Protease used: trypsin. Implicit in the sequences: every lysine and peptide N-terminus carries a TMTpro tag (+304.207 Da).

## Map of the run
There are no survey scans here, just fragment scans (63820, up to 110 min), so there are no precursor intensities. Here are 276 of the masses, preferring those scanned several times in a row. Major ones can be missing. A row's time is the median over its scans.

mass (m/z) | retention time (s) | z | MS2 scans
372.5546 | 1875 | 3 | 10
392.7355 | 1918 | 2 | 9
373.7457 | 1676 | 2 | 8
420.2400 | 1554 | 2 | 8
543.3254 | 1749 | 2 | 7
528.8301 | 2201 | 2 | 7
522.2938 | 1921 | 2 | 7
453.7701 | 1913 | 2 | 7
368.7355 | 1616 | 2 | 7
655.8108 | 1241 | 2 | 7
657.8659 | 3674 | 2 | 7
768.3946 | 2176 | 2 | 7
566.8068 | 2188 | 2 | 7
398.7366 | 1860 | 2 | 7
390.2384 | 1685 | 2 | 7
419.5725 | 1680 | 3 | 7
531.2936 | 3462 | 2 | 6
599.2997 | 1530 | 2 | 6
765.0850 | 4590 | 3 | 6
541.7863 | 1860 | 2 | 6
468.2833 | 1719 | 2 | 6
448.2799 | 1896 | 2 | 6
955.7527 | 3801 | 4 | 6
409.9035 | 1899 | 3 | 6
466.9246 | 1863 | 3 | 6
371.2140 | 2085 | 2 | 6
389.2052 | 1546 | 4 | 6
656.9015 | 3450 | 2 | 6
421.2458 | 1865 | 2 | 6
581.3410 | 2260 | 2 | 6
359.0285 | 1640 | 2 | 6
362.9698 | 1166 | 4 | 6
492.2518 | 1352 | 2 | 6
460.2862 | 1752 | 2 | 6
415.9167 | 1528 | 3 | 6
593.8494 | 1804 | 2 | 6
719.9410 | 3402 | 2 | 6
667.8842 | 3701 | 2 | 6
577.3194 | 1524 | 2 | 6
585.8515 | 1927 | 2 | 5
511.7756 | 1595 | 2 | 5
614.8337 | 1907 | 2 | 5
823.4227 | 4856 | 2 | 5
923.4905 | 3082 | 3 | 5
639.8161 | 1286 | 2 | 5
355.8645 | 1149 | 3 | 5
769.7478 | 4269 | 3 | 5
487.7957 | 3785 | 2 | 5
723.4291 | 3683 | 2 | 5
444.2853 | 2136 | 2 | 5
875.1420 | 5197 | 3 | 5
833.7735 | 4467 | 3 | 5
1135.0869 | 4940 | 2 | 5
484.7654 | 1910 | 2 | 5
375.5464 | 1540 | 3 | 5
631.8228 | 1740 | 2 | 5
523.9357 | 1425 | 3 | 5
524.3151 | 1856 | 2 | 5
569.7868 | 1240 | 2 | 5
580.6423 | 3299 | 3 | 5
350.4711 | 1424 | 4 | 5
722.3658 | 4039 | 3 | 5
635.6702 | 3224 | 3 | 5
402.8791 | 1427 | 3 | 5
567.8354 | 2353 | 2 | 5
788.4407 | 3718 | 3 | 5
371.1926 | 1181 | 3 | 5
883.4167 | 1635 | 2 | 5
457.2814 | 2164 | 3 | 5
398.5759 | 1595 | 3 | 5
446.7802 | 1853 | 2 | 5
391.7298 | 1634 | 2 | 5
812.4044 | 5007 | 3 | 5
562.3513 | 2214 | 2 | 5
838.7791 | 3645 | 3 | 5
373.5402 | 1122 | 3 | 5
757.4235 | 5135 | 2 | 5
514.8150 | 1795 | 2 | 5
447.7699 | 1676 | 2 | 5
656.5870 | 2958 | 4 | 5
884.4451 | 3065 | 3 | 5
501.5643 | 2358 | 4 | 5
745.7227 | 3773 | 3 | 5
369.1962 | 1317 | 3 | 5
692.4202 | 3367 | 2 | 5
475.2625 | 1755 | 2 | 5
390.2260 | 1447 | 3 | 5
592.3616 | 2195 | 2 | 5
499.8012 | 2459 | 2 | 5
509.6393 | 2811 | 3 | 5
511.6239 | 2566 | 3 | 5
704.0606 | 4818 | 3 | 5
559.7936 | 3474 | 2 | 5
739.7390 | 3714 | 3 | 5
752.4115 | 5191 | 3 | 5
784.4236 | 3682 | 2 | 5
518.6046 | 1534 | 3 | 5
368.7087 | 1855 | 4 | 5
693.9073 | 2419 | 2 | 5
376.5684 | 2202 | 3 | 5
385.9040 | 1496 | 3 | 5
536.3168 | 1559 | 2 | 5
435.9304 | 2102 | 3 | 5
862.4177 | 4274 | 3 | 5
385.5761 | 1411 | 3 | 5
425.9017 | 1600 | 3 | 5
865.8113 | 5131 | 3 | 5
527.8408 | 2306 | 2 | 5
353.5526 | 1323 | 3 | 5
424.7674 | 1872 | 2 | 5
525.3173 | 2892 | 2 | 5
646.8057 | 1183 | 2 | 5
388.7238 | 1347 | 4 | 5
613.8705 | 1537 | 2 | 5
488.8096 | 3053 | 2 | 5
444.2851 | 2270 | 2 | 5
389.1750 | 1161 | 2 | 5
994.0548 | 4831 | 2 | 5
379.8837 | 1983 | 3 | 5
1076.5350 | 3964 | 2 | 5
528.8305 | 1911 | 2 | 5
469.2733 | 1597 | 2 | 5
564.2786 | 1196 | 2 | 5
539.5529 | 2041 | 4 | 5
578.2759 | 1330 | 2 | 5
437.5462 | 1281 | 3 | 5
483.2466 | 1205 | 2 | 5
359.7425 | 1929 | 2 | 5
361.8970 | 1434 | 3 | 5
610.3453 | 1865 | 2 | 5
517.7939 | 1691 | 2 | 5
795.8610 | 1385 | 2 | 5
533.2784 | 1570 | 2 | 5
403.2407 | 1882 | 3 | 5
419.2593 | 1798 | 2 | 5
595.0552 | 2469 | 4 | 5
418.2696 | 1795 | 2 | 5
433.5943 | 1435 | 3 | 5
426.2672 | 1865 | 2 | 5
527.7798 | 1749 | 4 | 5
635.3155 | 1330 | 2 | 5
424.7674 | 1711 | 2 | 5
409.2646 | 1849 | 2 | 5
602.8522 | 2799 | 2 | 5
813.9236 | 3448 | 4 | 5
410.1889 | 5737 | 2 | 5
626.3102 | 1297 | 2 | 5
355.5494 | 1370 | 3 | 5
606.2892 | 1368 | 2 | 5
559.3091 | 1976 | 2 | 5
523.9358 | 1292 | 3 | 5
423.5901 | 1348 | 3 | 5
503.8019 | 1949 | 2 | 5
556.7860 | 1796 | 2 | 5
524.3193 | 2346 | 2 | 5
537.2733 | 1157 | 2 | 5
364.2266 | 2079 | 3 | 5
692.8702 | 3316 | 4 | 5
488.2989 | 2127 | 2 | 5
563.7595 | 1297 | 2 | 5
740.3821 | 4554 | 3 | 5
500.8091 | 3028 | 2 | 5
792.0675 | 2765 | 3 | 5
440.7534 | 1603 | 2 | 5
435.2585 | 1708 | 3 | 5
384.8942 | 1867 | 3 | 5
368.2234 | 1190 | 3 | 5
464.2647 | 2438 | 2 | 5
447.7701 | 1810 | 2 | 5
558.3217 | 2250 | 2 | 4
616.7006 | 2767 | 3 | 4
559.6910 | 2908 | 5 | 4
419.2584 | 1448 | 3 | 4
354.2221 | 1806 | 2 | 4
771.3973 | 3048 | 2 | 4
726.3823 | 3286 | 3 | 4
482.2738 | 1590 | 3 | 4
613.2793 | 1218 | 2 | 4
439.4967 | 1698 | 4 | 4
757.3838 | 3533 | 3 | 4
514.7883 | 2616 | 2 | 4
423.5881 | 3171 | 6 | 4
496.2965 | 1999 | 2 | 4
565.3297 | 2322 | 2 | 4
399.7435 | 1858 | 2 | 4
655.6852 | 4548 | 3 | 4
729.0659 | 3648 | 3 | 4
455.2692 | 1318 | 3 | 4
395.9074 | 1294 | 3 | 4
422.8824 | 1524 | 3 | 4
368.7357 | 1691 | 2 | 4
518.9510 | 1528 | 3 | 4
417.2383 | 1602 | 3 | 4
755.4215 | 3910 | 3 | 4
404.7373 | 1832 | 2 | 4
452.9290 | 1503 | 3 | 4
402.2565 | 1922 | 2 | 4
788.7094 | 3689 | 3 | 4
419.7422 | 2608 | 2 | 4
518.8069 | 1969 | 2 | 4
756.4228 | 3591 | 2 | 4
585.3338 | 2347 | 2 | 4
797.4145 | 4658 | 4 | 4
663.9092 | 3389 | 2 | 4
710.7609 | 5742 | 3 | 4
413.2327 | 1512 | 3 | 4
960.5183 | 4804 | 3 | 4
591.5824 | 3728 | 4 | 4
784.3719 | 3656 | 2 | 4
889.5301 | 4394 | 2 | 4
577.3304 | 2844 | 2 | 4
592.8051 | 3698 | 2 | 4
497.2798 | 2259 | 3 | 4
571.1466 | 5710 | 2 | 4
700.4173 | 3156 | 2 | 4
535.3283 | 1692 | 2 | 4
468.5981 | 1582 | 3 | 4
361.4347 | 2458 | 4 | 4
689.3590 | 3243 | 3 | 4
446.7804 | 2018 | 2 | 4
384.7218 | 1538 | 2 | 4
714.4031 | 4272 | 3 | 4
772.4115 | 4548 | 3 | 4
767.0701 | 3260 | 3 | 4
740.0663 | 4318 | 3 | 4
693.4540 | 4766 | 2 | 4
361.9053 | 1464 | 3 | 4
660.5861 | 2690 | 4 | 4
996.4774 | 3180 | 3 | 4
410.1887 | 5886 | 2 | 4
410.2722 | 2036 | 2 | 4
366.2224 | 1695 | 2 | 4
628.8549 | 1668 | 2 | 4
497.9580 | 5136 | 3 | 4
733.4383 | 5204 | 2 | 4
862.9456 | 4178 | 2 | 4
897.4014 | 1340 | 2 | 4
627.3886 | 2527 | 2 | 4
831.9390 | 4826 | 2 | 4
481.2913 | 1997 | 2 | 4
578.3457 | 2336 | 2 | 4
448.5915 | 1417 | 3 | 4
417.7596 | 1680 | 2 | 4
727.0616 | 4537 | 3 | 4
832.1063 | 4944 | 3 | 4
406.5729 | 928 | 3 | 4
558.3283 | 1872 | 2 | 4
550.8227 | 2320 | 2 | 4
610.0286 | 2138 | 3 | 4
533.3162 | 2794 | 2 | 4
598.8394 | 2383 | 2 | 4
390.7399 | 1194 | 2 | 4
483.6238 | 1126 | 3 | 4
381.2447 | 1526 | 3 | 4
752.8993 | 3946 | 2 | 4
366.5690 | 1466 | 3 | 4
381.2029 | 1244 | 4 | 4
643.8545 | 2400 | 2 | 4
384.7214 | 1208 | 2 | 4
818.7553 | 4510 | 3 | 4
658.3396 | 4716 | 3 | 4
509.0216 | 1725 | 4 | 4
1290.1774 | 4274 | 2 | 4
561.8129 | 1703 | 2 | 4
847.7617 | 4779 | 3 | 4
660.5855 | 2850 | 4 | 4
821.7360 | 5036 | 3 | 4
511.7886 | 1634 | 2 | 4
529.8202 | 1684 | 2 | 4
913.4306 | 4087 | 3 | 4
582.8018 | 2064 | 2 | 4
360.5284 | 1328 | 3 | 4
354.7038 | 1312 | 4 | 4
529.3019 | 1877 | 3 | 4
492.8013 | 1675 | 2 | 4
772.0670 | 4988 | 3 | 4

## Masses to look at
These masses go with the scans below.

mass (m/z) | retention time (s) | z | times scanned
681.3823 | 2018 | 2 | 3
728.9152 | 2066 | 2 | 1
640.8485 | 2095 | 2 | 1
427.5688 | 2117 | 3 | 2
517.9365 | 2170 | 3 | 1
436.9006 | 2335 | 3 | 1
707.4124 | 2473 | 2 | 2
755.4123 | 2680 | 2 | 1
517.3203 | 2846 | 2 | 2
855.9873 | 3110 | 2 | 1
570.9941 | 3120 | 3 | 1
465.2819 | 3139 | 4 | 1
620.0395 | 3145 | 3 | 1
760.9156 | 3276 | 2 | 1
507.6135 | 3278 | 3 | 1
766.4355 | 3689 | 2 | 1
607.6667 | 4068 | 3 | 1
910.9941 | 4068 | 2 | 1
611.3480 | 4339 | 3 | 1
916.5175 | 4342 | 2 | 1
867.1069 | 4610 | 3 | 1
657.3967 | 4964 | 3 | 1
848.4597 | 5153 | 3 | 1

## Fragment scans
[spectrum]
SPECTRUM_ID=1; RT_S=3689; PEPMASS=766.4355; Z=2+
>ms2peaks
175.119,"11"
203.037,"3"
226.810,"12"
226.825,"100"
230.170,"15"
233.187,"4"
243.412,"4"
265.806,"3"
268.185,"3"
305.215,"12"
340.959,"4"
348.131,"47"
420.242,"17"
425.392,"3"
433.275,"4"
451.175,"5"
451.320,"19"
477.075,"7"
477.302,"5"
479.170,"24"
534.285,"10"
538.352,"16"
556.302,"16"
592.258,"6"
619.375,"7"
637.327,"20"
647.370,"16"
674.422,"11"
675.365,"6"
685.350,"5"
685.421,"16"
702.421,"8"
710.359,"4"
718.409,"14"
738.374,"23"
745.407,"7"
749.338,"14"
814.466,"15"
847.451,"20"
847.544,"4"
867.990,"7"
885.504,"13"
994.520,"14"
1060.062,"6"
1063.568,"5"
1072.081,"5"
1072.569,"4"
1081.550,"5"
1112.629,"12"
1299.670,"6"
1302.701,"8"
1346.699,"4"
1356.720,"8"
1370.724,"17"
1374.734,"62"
Peak identities:
cleaved tag: 305.215
b1: 420.242
y1: 451.320
b2: 534.285
y2: 538.352
a3: 619.375
b3: 647.370
y3: 685.421
b4: 718.409
y4: 814.466
b5: 847.451
y5: 885.504
b6: 994.520
b7: 1081.550
y7: 1112.629
Leading candidate: DNLAEFSK
Chance of being right: 0.99

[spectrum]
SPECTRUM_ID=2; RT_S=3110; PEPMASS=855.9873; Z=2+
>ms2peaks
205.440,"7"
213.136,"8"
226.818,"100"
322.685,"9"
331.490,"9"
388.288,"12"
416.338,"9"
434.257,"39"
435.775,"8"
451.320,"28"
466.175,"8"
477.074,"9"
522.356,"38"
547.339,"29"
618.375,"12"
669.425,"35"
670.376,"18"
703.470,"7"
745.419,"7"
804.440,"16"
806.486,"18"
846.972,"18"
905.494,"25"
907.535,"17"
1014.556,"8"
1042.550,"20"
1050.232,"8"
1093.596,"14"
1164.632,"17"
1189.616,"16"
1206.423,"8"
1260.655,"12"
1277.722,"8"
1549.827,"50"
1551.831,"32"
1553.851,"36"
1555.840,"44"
Peak identities:
b1: 434.257
y1: 451.320
y2: 522.356
b2: 547.339
b3: 618.375
y3: 669.425
b5: 804.440
y4: 806.486
b6: 905.494
y5: 907.535
a7: 1014.556
b7: 1042.550
y7: 1093.596
y8: 1164.632
b8: 1189.616
b9: 1260.655
y9: 1277.722
Leading candidate: EIAGETHFAK
Chance of being right: 0.99

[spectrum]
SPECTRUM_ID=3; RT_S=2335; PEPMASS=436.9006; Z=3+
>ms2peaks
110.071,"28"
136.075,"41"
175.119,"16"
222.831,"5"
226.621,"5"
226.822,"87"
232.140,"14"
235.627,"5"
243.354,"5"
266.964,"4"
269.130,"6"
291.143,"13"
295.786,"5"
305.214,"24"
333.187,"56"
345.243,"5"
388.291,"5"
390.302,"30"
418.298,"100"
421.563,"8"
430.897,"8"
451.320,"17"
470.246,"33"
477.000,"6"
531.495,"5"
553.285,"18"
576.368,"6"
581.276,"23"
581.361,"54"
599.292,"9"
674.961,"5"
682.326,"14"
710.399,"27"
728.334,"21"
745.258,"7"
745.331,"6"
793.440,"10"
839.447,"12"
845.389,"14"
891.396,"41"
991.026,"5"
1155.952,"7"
Peak identities:
imm(H): 110.071
imm(Y): 136.075
y1: 175.119
y4-H2O++: 226.621
y2: 232.140
y4++: 235.627
y5-H2O++: 291.143
cleaved tag: 305.214
y3: 333.187
a1: 390.302
b1: 418.298
precursor-H2O+++: 430.897
y4: 470.246
y5-H2O: 581.276
b2: 581.361
y5: 599.292
b3: 710.399
y6: 728.334
b4: 839.447
y7: 891.396
Leading candidate: IYET[Formyl]HTGR
Chance of being right: 0.90

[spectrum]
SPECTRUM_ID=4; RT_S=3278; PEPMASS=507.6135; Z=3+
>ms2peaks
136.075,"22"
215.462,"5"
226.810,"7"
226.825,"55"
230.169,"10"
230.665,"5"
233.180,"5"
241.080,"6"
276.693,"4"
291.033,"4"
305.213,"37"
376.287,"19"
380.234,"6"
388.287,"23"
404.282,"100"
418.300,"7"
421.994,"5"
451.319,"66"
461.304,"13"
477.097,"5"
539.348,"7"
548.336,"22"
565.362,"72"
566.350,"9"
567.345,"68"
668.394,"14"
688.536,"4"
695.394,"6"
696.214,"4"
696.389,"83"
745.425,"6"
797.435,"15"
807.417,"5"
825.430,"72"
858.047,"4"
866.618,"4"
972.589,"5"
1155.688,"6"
Peak identities:
imm(Y): 136.075
cleaved tag: 305.213
a1: 376.287
b1: 404.282
y1: 451.319
a2: 539.348
y2-NH3: 548.336
y2: 565.362
b2: 567.345
a3: 668.394
b3: 696.389
a4: 797.435
b4-H2O: 807.417
b4: 825.430
Leading candidate: VYEEMNK
Chance of being right: 0.98

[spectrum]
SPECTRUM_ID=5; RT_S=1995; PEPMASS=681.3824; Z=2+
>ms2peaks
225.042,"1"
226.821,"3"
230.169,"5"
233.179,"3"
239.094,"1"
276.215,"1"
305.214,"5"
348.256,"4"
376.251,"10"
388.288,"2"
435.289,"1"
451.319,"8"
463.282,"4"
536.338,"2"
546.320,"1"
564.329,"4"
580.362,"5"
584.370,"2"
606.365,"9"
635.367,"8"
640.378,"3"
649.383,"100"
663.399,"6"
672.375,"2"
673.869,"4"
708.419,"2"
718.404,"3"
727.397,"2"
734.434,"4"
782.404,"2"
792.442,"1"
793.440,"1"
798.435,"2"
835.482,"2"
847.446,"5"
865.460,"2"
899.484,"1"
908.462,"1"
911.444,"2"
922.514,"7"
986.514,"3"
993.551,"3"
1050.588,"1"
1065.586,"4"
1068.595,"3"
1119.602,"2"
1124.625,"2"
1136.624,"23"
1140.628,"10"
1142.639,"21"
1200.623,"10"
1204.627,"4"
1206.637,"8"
Peak identities:
cleaved tag: 305.214
a1: 348.256
b1: 376.251
a2: 435.289
y1: 451.319
b2: 463.282
a3: 536.338
b3-H2O: 546.320
b3: 564.329
y2: 580.362
b4: 635.367
precursor-CH4SO++: 649.383
y3-CH4SO: 663.399
precursor-H2O++: 672.375
b5-CH4SO: 718.404
y3: 727.397
y4-CH4SO: 734.434
b5: 782.404
y4: 798.435
y5-CH4SO: 835.482
b6-CH4SO: 847.446
y5: 899.484
b6: 911.444
y6-CH4SO: 922.514
y6: 986.514
Leading candidate: ASTAM[Oxidation]EK
Chance of being right: 0.99

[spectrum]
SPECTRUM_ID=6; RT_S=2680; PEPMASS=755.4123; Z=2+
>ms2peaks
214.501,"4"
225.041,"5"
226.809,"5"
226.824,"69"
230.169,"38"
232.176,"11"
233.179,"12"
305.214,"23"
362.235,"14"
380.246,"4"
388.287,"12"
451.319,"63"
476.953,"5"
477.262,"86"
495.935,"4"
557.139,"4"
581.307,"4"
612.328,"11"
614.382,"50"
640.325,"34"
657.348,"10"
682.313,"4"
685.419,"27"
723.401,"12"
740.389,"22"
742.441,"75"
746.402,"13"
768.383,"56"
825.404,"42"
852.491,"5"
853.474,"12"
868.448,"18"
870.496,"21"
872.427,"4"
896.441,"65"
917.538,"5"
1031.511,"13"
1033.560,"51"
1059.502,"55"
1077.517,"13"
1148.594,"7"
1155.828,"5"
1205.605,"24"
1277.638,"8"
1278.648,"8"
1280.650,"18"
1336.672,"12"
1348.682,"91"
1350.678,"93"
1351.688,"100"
Peak identities:
cleaved tag: 305.214
b1: 362.235
y1: 451.319
b2: 477.262
a3: 612.328
y2: 614.382
b3: 640.325
y3: 685.419
a4: 740.389
y4: 742.441
precursor-H2O++: 746.402
b4: 768.383
b5: 825.404
y5-NH3: 853.474
a6: 868.448
y5: 870.496
b6: 896.441
a7: 1031.511
y6: 1033.560
b7: 1059.502
y7: 1148.594
Leading candidate: GDYQGAYK
Chance of being right: 0.99

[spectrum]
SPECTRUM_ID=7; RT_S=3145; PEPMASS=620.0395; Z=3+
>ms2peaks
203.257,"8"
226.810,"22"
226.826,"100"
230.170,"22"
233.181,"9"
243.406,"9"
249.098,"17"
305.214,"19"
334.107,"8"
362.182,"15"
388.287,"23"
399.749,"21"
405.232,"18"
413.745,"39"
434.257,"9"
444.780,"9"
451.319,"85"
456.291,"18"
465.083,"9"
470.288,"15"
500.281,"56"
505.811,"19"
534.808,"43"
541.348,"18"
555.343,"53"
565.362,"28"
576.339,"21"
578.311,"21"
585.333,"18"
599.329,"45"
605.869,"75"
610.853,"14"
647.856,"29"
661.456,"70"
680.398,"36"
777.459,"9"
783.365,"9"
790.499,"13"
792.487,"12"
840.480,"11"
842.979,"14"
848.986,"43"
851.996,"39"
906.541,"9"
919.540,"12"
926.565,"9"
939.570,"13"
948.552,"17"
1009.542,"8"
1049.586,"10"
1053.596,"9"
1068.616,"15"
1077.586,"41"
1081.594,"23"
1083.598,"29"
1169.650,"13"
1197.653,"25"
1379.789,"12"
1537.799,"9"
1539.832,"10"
Peak identities:
cleaved tag: 305.214
b4-NH3++: 405.232
b4++: 413.745
y1: 451.319
b5++: 470.288
b6++: 534.808
b2: 576.339
b7++: 599.329
b8++: 647.856
y3: 661.456
y4: 790.499
y5: 919.540
b5: 939.570
b6: 1068.616
a7: 1169.650
b7: 1197.653
y9-H2O: 1379.789
Leading candidate: RDIHLEEPIK
Chance of being right: 0.99

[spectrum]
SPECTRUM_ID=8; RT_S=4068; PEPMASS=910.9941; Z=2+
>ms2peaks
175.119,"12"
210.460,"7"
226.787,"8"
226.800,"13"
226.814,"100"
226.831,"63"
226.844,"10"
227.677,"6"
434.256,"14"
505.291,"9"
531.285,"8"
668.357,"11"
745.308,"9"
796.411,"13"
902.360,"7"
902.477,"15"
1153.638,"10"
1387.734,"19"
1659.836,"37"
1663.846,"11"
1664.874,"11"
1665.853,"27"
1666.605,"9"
Peak identities:
y1: 175.119
b1: 434.256
b2: 505.291
y5: 531.285
b3: 668.357
b4: 796.411
precursor-NH3++: 902.477
y11: 1153.638
y13: 1387.734
Leading candidate: EAYQNPGILAAVDR
Chance of being right: 0.90

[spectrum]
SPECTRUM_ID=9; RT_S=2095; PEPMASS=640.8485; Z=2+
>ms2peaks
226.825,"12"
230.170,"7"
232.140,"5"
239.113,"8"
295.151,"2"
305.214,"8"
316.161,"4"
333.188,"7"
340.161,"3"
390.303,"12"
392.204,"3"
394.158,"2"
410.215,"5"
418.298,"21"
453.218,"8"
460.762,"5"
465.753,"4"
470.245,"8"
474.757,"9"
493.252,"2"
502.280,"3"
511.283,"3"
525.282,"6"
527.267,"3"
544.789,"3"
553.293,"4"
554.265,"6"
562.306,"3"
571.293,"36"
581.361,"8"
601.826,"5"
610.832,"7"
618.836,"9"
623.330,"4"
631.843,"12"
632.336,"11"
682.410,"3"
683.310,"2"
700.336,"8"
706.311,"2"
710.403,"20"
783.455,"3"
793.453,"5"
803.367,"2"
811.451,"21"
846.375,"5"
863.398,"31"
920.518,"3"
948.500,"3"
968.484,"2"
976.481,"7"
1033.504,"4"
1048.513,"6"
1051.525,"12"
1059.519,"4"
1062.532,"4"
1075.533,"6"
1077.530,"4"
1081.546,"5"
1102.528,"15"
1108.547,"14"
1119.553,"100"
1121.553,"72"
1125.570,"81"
Against scan 3, the neutral mass is about 28.00 Da lighter. Shared peaks include that scan's b1, b2, b3, y2, y3 and y4. Shifted by that mass: scan 3's b4 to 811.451, y5 to 571.293, y6 to 700.336, y7 to 863.398.
Peak identities:
y2: 232.140
cleaved tag: 305.214
y3-NH3: 316.161
y3: 333.188
internal THT: 340.161
a1: 390.303
internal YET: 394.158
b1: 418.298
y4-NH3: 453.218
b5-H2O++: 465.753
y4: 470.245
b5++: 474.757
b6++: 525.282
b7-H2O++: 544.789
y5-NH3: 554.265
y5: 571.293
b2: 581.361
precursor-H2O++: 631.843
precursor-NH3++: 632.336
a3: 682.410
y6-NH3: 683.310
y6: 700.336
b3: 710.403
a4: 783.455
b4: 811.451
y7-NH3: 846.375
y7: 863.398
Leading candidate: IYETHTGR
Chance of being right: 0.99

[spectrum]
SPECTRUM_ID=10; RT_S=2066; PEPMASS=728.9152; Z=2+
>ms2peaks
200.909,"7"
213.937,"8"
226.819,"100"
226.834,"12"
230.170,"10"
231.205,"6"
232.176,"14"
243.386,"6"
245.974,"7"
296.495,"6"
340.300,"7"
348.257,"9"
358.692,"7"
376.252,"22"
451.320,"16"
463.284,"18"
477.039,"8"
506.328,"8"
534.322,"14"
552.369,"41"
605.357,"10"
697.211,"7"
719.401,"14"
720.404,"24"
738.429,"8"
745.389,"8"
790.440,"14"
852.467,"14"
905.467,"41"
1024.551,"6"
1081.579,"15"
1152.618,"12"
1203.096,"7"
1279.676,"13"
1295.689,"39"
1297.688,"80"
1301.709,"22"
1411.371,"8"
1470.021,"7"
Peak identities:
a1: 348.257
b1: 376.252
y1: 451.320
b2: 463.284
a3: 506.328
b3: 534.322
y2: 552.369
b4: 605.357
b5: 719.401
precursor-NH3++: 720.404
y4: 738.429
b6: 790.440
y5: 852.467
b7: 905.467
y8: 1081.579
Leading candidate: ASAANADTK
Chance of being right: 0.99

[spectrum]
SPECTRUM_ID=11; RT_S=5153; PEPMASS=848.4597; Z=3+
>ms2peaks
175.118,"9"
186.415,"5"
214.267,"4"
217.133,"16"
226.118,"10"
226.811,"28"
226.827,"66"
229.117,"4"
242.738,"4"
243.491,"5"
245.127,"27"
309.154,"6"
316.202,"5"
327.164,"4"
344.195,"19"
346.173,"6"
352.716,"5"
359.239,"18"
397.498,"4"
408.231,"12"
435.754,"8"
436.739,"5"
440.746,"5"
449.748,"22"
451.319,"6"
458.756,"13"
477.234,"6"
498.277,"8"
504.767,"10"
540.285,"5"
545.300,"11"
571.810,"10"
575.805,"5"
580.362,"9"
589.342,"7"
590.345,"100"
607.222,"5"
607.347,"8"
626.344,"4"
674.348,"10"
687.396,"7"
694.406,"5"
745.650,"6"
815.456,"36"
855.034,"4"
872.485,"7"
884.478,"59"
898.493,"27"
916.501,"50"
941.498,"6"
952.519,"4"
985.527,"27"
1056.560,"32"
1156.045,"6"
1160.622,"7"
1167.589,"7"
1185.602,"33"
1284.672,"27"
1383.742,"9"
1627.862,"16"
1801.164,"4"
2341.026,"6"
Peak identities:
y1: 175.118
internal PF-CO: 217.133
internal PQ: 226.118
internal LD: 229.117
internal PF: 245.127
internal PQT-H2O: 309.154
internal PQT: 327.164
internal PFV: 344.195
internal TPF: 346.173
y3: 359.239
y5: 545.300
b3: 590.345
y6: 674.348
b4: 687.396
b5: 815.456
y8: 884.478
b6-H2O: 898.493
b6: 916.501
y9: 985.527
y10: 1056.560
b8: 1160.622
y11-H2O: 1167.589
y11: 1185.602
y12: 1284.672
y13: 1383.742
y15: 1627.862
Leading candidate: GLDPQTPFVVEATPLEADALR
Chance of being right: 0.99

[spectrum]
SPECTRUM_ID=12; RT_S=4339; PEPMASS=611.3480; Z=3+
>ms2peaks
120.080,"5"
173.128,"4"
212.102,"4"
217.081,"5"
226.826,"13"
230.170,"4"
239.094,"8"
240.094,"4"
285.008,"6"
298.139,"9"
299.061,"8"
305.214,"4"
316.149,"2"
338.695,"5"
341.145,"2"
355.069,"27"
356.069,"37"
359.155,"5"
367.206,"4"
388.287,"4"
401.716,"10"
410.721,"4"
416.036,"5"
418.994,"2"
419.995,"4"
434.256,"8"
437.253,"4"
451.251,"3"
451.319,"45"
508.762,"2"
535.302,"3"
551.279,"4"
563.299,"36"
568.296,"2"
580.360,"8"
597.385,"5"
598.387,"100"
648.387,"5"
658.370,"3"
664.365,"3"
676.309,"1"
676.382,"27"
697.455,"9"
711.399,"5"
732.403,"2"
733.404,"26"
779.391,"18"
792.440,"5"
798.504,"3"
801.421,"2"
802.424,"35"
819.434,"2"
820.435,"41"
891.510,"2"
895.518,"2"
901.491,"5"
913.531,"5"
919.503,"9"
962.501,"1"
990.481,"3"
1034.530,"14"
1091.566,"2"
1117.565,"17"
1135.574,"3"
Peak identities:
imm(F): 120.080
internal DT: 217.081
internal VDT-H2O: 298.139
cleaved tag: 305.214
internal VDT: 316.149
internal GSVD: 359.155
b1: 434.256
y1: 451.319
a2: 535.302
b2: 563.299
y2: 598.387
a3: 648.387
b3-H2O: 658.370
b3: 676.382
y3: 697.455
b4: 733.404
a5: 792.440
y4: 798.504
b5-H2O: 802.424
b5: 820.435
a6: 891.510
y5-H2O: 895.518
b6-H2O: 901.491
y5: 913.531
b6: 919.503
b7: 1034.530
b8-H2O: 1117.565
b8: 1135.574
Leading candidate: EEIGSVDTVFK
Chance of being right: 0.99

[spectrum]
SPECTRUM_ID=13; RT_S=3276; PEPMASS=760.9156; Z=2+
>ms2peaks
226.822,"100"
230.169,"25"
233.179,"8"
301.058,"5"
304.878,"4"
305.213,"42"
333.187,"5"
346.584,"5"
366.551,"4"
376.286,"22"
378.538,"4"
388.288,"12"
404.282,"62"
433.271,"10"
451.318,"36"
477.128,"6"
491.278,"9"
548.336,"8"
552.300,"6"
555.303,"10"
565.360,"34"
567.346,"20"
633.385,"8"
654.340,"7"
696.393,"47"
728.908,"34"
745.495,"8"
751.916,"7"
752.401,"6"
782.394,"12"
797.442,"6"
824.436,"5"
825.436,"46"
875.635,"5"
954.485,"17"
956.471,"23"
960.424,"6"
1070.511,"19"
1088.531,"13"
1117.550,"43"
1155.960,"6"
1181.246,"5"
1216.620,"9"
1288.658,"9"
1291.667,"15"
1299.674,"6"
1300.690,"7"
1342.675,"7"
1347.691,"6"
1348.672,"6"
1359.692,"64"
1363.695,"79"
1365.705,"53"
Same neutral mass as scan 4, at another charge and at about the same time. Shared peaks include that scan's b1, b2, b3, b4, y1 and y2.
Peak identities:
cleaved tag: 305.213
a1: 376.286
b1: 404.282
y1: 451.318
y2-NH3: 548.336
y2: 565.360
b2: 567.346
b3: 696.393
precursor-H2O++: 751.916
precursor-NH3++: 752.401
b4: 825.436
y5: 954.485
b5: 956.471
b6: 1070.511
y6: 1117.550
Leading candidate: VYEEMNK
Chance of being right: 0.99

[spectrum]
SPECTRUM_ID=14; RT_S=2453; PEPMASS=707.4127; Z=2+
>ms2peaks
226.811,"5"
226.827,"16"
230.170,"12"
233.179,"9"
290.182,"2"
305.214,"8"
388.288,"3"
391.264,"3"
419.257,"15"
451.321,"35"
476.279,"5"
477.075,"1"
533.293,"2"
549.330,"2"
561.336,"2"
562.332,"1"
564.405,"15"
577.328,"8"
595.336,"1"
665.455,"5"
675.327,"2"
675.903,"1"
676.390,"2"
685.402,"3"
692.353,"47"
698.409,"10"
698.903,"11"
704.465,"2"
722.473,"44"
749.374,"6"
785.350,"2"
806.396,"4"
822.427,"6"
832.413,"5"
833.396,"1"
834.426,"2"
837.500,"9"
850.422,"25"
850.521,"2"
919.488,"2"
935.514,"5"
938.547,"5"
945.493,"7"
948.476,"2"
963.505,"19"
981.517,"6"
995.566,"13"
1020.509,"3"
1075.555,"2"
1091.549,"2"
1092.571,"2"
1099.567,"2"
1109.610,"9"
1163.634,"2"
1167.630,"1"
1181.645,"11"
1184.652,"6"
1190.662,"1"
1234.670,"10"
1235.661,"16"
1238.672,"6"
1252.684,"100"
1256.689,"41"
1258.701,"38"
Peak identities:
cleaved tag: 305.214
a1: 391.264
b1: 419.257
y1: 451.321
b2: 476.279
a3: 549.330
y2: 564.405
b3: 577.328
y3: 665.455
b4-NH3: 675.327
b4: 692.353
precursor-H2O++: 698.409
precursor-NH3++: 698.903
y4-H2O: 704.465
y4: 722.473
b5: 749.374
a6: 822.427
b6-H2O: 832.413
b6-NH3: 833.396
y5: 837.500
b6: 850.422
a7: 935.514
y6: 938.547
b7-H2O: 945.493
b7: 963.505
y7: 995.566
Leading candidate: NGTDGTIK
Chance of being right: 0.99

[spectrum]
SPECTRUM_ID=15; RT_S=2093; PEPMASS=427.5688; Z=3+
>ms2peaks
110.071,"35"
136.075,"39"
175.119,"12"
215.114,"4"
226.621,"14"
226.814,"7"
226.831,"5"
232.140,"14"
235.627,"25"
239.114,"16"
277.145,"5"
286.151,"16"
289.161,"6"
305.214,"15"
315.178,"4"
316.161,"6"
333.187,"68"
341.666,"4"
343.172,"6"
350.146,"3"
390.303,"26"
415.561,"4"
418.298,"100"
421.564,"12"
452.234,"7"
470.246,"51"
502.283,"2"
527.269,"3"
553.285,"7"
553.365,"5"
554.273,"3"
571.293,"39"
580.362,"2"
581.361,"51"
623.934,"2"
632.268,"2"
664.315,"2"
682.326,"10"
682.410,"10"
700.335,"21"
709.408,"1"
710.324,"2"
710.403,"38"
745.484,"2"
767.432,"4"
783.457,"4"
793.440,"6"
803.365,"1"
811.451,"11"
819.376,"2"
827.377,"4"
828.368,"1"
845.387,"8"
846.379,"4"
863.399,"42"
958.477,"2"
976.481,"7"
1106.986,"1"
Same neutral mass as scan 9, in a different charge state and at about the same time. The peaks in common include that scan's b3, b4, y2, y3, y4, y5, y6 and y7.
Peak identities:
imm(H): 110.071
imm(Y): 136.075
y1: 175.119
y2-NH3: 215.114
y4-H2O++: 226.621
y2: 232.140
y4++: 235.627
internal TH: 239.114
y5-H2O++: 277.145
y5++: 286.151
cleaved tag: 305.214
y3-H2O: 315.178
y3-NH3: 316.161
y3: 333.187
y6-H2O++: 341.666
a1: 390.303
b1: 418.298
precursor-H2O+++: 421.564
y4-H2O: 452.234
y4: 470.246
y5-H2O: 553.285
a2: 553.365
y5-NH3: 554.273
y5: 571.293
b2: 581.361
y6-H2O: 682.326
a3: 682.410
y6: 700.335
b3: 710.403
a4: 783.457
b4-H2O: 793.440
b4: 811.451
y7-H2O: 845.387
y7-NH3: 846.379
y7: 863.399
Leading candidate: IYETHTGR
Chance of being right: 0.99

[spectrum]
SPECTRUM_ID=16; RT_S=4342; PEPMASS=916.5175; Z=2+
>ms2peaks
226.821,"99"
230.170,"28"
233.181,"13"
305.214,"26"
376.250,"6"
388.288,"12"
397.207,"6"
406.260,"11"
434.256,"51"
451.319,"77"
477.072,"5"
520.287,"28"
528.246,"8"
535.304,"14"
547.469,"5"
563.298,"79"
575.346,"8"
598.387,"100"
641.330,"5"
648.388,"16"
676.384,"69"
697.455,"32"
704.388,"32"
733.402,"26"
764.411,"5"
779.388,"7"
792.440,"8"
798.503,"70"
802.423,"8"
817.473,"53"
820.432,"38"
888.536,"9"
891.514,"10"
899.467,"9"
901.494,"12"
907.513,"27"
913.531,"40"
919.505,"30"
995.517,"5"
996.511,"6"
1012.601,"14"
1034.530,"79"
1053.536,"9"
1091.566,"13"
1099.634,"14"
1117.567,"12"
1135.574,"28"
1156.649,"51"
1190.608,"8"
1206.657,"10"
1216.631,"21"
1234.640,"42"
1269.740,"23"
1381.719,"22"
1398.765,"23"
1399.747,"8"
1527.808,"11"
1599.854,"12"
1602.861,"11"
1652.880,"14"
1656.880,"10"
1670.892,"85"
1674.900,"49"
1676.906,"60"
The same neutral mass as scan 12, at another charge and at about the same time. Recurring here: scan 12's b6, b7, b8, y1, y2, y3, y4 and y5.
Peak identities:
cleaved tag: 305.214
a1: 406.260
b1: 434.256
y1: 451.319
a2: 535.304
b2: 563.298
y2: 598.387
a3: 648.388
b3: 676.384
y3: 697.455
b4: 733.402
a5: 792.440
y4: 798.503
b5-H2O: 802.423
b5: 820.432
a6: 891.514
b6-H2O: 901.494
precursor-H2O++: 907.513
y5: 913.531
b6: 919.505
y6: 1012.601
b7: 1034.530
y7: 1099.634
b8-H2O: 1117.567
b8: 1135.574
y8: 1156.649
a9: 1206.657
b9-H2O: 1216.631
b9: 1234.640
y9: 1269.740
b10: 1381.719
y10: 1398.765
Leading candidate: EEIGSVDTVFK
Chance of being right: 0.99

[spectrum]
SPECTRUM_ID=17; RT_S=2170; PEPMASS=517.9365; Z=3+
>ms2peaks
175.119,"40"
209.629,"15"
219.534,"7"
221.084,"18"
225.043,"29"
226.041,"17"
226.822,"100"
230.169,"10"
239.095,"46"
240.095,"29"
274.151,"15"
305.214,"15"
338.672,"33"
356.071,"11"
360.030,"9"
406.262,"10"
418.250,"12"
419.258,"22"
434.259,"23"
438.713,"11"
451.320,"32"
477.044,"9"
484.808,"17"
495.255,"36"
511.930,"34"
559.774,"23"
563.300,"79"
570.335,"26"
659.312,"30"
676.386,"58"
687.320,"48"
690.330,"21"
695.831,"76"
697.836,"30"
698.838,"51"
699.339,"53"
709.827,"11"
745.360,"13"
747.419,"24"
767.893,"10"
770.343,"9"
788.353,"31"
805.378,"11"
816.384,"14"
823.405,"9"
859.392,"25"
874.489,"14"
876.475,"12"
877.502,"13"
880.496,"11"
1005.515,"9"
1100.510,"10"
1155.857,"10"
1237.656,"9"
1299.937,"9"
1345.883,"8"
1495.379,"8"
Peak identities:
y1: 175.119
y3++: 209.629
y4++: 274.151
cleaved tag: 305.214
y5++: 338.672
a1: 406.262
y3: 418.250
b1: 434.259
y7++: 438.713
y8++: 495.255
precursor-H2O+++: 511.930
y9++: 559.774
b2: 563.300
y5-NH3: 659.312
b3: 676.386
b4: 747.419
y6-NH3: 788.353
y6: 805.378
y7-NH3: 859.392
b5: 876.475
b6: 1005.515
Leading candidate: EELAEEESRR
Chance of being right: 0.99

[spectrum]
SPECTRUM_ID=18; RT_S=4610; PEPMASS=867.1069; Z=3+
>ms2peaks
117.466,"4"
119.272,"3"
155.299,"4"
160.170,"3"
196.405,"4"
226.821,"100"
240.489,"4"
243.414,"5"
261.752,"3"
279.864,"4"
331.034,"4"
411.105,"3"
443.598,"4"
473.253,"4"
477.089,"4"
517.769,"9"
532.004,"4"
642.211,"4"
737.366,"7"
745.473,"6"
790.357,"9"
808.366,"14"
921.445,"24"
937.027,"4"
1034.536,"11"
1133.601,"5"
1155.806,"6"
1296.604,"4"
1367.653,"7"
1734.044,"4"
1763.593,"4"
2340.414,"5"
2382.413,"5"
Peak identities:
y6: 737.366
b5-H2O: 790.357
b5: 808.366
b6: 921.445
b7: 1034.536
b8: 1133.601
y11: 1296.604
y12: 1367.653
Leading candidate: EDDGSLIVVATSWGQPEHAQR
Chance of being right: 0.90

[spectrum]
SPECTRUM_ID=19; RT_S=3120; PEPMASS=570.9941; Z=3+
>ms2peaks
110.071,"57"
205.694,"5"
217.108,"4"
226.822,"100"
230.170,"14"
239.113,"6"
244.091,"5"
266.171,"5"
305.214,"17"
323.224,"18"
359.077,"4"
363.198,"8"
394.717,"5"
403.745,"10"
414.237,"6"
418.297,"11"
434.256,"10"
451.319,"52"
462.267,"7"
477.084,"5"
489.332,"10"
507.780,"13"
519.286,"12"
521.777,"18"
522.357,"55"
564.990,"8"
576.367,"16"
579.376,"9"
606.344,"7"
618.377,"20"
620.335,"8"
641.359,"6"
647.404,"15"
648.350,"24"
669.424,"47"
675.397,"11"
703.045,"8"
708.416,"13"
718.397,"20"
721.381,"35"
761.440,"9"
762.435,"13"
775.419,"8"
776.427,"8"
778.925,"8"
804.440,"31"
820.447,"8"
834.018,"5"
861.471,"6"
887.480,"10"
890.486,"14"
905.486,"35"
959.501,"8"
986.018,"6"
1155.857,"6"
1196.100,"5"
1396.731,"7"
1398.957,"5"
Same neutral mass as scan 2, in a different charge state and at about the same time. Shared peaks include that scan's b1, b3, b5, b6, y1, y2 and y3.
Peak identities:
imm(H): 110.071
internal TH: 239.113
cleaved tag: 305.214
y4++: 403.745
b1: 434.256
y1: 451.319
b7++: 521.777
y2: 522.357
precursor-H2O+++: 564.990
b3: 618.377
a4: 647.404
y3: 669.424
b4: 675.397
b5: 804.440
b6-H2O: 887.480
b6: 905.486
Leading candidate: EIAGETHFAK
Chance of being right: 0.99

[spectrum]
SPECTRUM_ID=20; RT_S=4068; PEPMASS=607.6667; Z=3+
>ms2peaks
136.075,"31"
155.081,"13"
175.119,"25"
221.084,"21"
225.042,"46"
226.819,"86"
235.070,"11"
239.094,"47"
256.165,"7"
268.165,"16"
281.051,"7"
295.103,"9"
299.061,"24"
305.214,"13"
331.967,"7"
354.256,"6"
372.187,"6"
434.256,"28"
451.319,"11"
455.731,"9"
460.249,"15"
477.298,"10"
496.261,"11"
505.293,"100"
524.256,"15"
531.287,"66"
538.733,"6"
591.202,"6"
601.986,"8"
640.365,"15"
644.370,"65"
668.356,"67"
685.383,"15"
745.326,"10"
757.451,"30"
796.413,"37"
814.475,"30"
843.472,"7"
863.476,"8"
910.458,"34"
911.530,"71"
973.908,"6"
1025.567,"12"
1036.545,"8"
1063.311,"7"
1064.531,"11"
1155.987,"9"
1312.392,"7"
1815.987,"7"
Same neutral mass as scan 8, in a different charge state and at about the same time. Shared peaks include scan 8's b1, b2, b3, b4, y1 and y5.
Peak identities:
imm(Y): 136.075
internal PG: 155.081
y1: 175.119
internal LAA: 256.165
internal PGI: 268.165
cleaved tag: 305.214
y3-NH3: 372.187
b1: 434.256
y4: 460.249
a2: 477.298
b2: 505.293
y5: 531.287
precursor-NH3+++: 601.986
a3: 640.365
y6: 644.370
b3: 668.356
y7: 757.451
b4: 796.413
y8: 814.475
b5: 910.458
y9: 911.530
y10: 1025.567
b7: 1064.531
Leading candidate: EAYQNPGILAAVDR
Chance of being right: 0.99

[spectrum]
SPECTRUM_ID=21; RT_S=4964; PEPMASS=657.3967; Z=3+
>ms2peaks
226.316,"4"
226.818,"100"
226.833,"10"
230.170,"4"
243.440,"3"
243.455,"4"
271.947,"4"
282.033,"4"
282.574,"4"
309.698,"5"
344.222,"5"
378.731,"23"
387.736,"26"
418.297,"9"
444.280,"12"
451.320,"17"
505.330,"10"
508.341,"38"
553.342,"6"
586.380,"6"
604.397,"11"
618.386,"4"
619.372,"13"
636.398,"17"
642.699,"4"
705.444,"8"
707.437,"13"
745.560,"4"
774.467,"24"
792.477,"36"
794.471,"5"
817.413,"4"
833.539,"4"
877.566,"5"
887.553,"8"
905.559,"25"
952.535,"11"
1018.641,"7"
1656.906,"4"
Peak identities:
b1: 418.297
y1: 451.320
b2: 505.330
y2: 508.341
b3: 604.397
y3-H2O: 618.386
y3-NH3: 619.372
y3: 636.398
b4: 705.444
y4: 707.437
b5-H2O: 774.467
b5: 792.477
y5: 794.471
a6: 877.566
b6-H2O: 887.553
b6: 905.559
y7: 952.535
b7: 1018.641
Leading candidate: ISVTSLISASAQGK
Chance of being right: 0.99

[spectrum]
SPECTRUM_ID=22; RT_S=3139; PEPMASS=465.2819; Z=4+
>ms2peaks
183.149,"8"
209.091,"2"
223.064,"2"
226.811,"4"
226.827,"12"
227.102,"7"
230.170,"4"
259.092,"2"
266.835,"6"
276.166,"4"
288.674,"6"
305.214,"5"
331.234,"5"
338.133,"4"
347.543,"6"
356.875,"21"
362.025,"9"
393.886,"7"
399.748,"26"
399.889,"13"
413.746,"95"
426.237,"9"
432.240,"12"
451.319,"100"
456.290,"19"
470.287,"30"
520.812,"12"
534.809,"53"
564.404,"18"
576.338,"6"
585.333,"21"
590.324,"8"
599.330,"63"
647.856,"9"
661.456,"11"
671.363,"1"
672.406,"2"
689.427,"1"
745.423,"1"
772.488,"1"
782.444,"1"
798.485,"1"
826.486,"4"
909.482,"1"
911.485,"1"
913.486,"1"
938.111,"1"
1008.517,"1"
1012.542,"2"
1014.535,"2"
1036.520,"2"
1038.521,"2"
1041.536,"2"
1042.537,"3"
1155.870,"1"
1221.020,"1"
Same neutral mass as scan 7, in a different charge state and at about the same time. The peaks in common include that scan's b2, b4++, b5++, b6++, b7++, b8++, y1 and y3.
Peak identities:
internal EP-H2O: 209.091
internal EP: 227.102
internal EE: 259.092
b4+++: 276.166
b2++: 288.674
cleaved tag: 305.214
y3++: 331.234
b6+++: 356.875
b7+++: 399.889
b4++: 413.746
b8+++: 432.240
y1: 451.319
b5++: 470.287
b6++: 534.809
y2: 564.404
b2: 576.338
b7-H2O++: 590.324
b7++: 599.330
b8++: 647.856
y3: 661.456
b3-NH3: 672.406
b3: 689.427
y4-H2O: 772.488
a4: 798.485
b4: 826.486
Leading candidate: RDIHLEEPIK
Chance of being right: 0.99

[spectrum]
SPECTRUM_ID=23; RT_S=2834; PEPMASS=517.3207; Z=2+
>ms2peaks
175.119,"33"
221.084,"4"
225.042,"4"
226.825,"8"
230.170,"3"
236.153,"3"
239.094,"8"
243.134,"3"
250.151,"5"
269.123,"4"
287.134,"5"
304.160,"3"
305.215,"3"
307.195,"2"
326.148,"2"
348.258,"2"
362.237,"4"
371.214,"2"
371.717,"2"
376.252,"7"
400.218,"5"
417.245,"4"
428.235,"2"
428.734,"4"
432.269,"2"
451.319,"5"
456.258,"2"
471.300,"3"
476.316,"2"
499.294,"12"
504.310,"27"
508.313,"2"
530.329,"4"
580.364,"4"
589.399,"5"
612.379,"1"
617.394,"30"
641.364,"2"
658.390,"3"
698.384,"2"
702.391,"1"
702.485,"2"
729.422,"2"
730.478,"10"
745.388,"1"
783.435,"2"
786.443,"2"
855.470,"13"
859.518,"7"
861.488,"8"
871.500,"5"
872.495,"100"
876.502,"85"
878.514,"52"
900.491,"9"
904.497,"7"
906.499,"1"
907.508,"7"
Peak identities:
y1: 175.119
y2-NH3: 287.134
y2: 304.160
cleaved tag: 305.215
a1: 348.258
b1: 376.252
y3-NH3: 400.218
y3: 417.245
precursor-H2O++: 508.313
a4: 589.399
b4: 617.394
y6-NH3: 641.364
y6: 658.390
a5: 702.485
b5: 730.478
b6: 859.518
Leading candidate: ALGALER
Chance of being right: 0.50

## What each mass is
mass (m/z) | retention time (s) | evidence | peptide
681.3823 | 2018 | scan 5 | ASTAM[Oxidation]EK
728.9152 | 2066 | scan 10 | ASAANADTK
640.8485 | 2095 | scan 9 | IYETHTGR
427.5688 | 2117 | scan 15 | IYETHTGR
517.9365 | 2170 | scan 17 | EELAEEESRR
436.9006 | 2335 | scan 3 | IYET[Formyl]HTGR
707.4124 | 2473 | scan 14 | NGTDGTIK
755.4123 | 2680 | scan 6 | GDYQGAYK
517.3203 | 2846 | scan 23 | ALGALER (uncertain)
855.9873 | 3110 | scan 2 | EIAGETHFAK
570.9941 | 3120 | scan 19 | EIAGETHFAK
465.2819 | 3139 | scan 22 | RDIHLEEPIK
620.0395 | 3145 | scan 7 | RDIHLEEPIK
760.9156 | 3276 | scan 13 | VYEEMNK
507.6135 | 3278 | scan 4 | VYEEMNK
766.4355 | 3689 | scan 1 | DNLAEFSK
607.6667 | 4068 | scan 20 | EAYQNPGILAAVDR
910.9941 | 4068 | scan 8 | EAYQNPGILAAVDR
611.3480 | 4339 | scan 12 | EEIGSVDTVFK
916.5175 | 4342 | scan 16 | EEIGSVDTVFK
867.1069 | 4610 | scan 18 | EDDGSLIVVATSWGQPEHAQR
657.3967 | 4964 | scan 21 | ISVTSLISASAQGK
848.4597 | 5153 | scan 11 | GLDPQTPFVVEATPLEADALR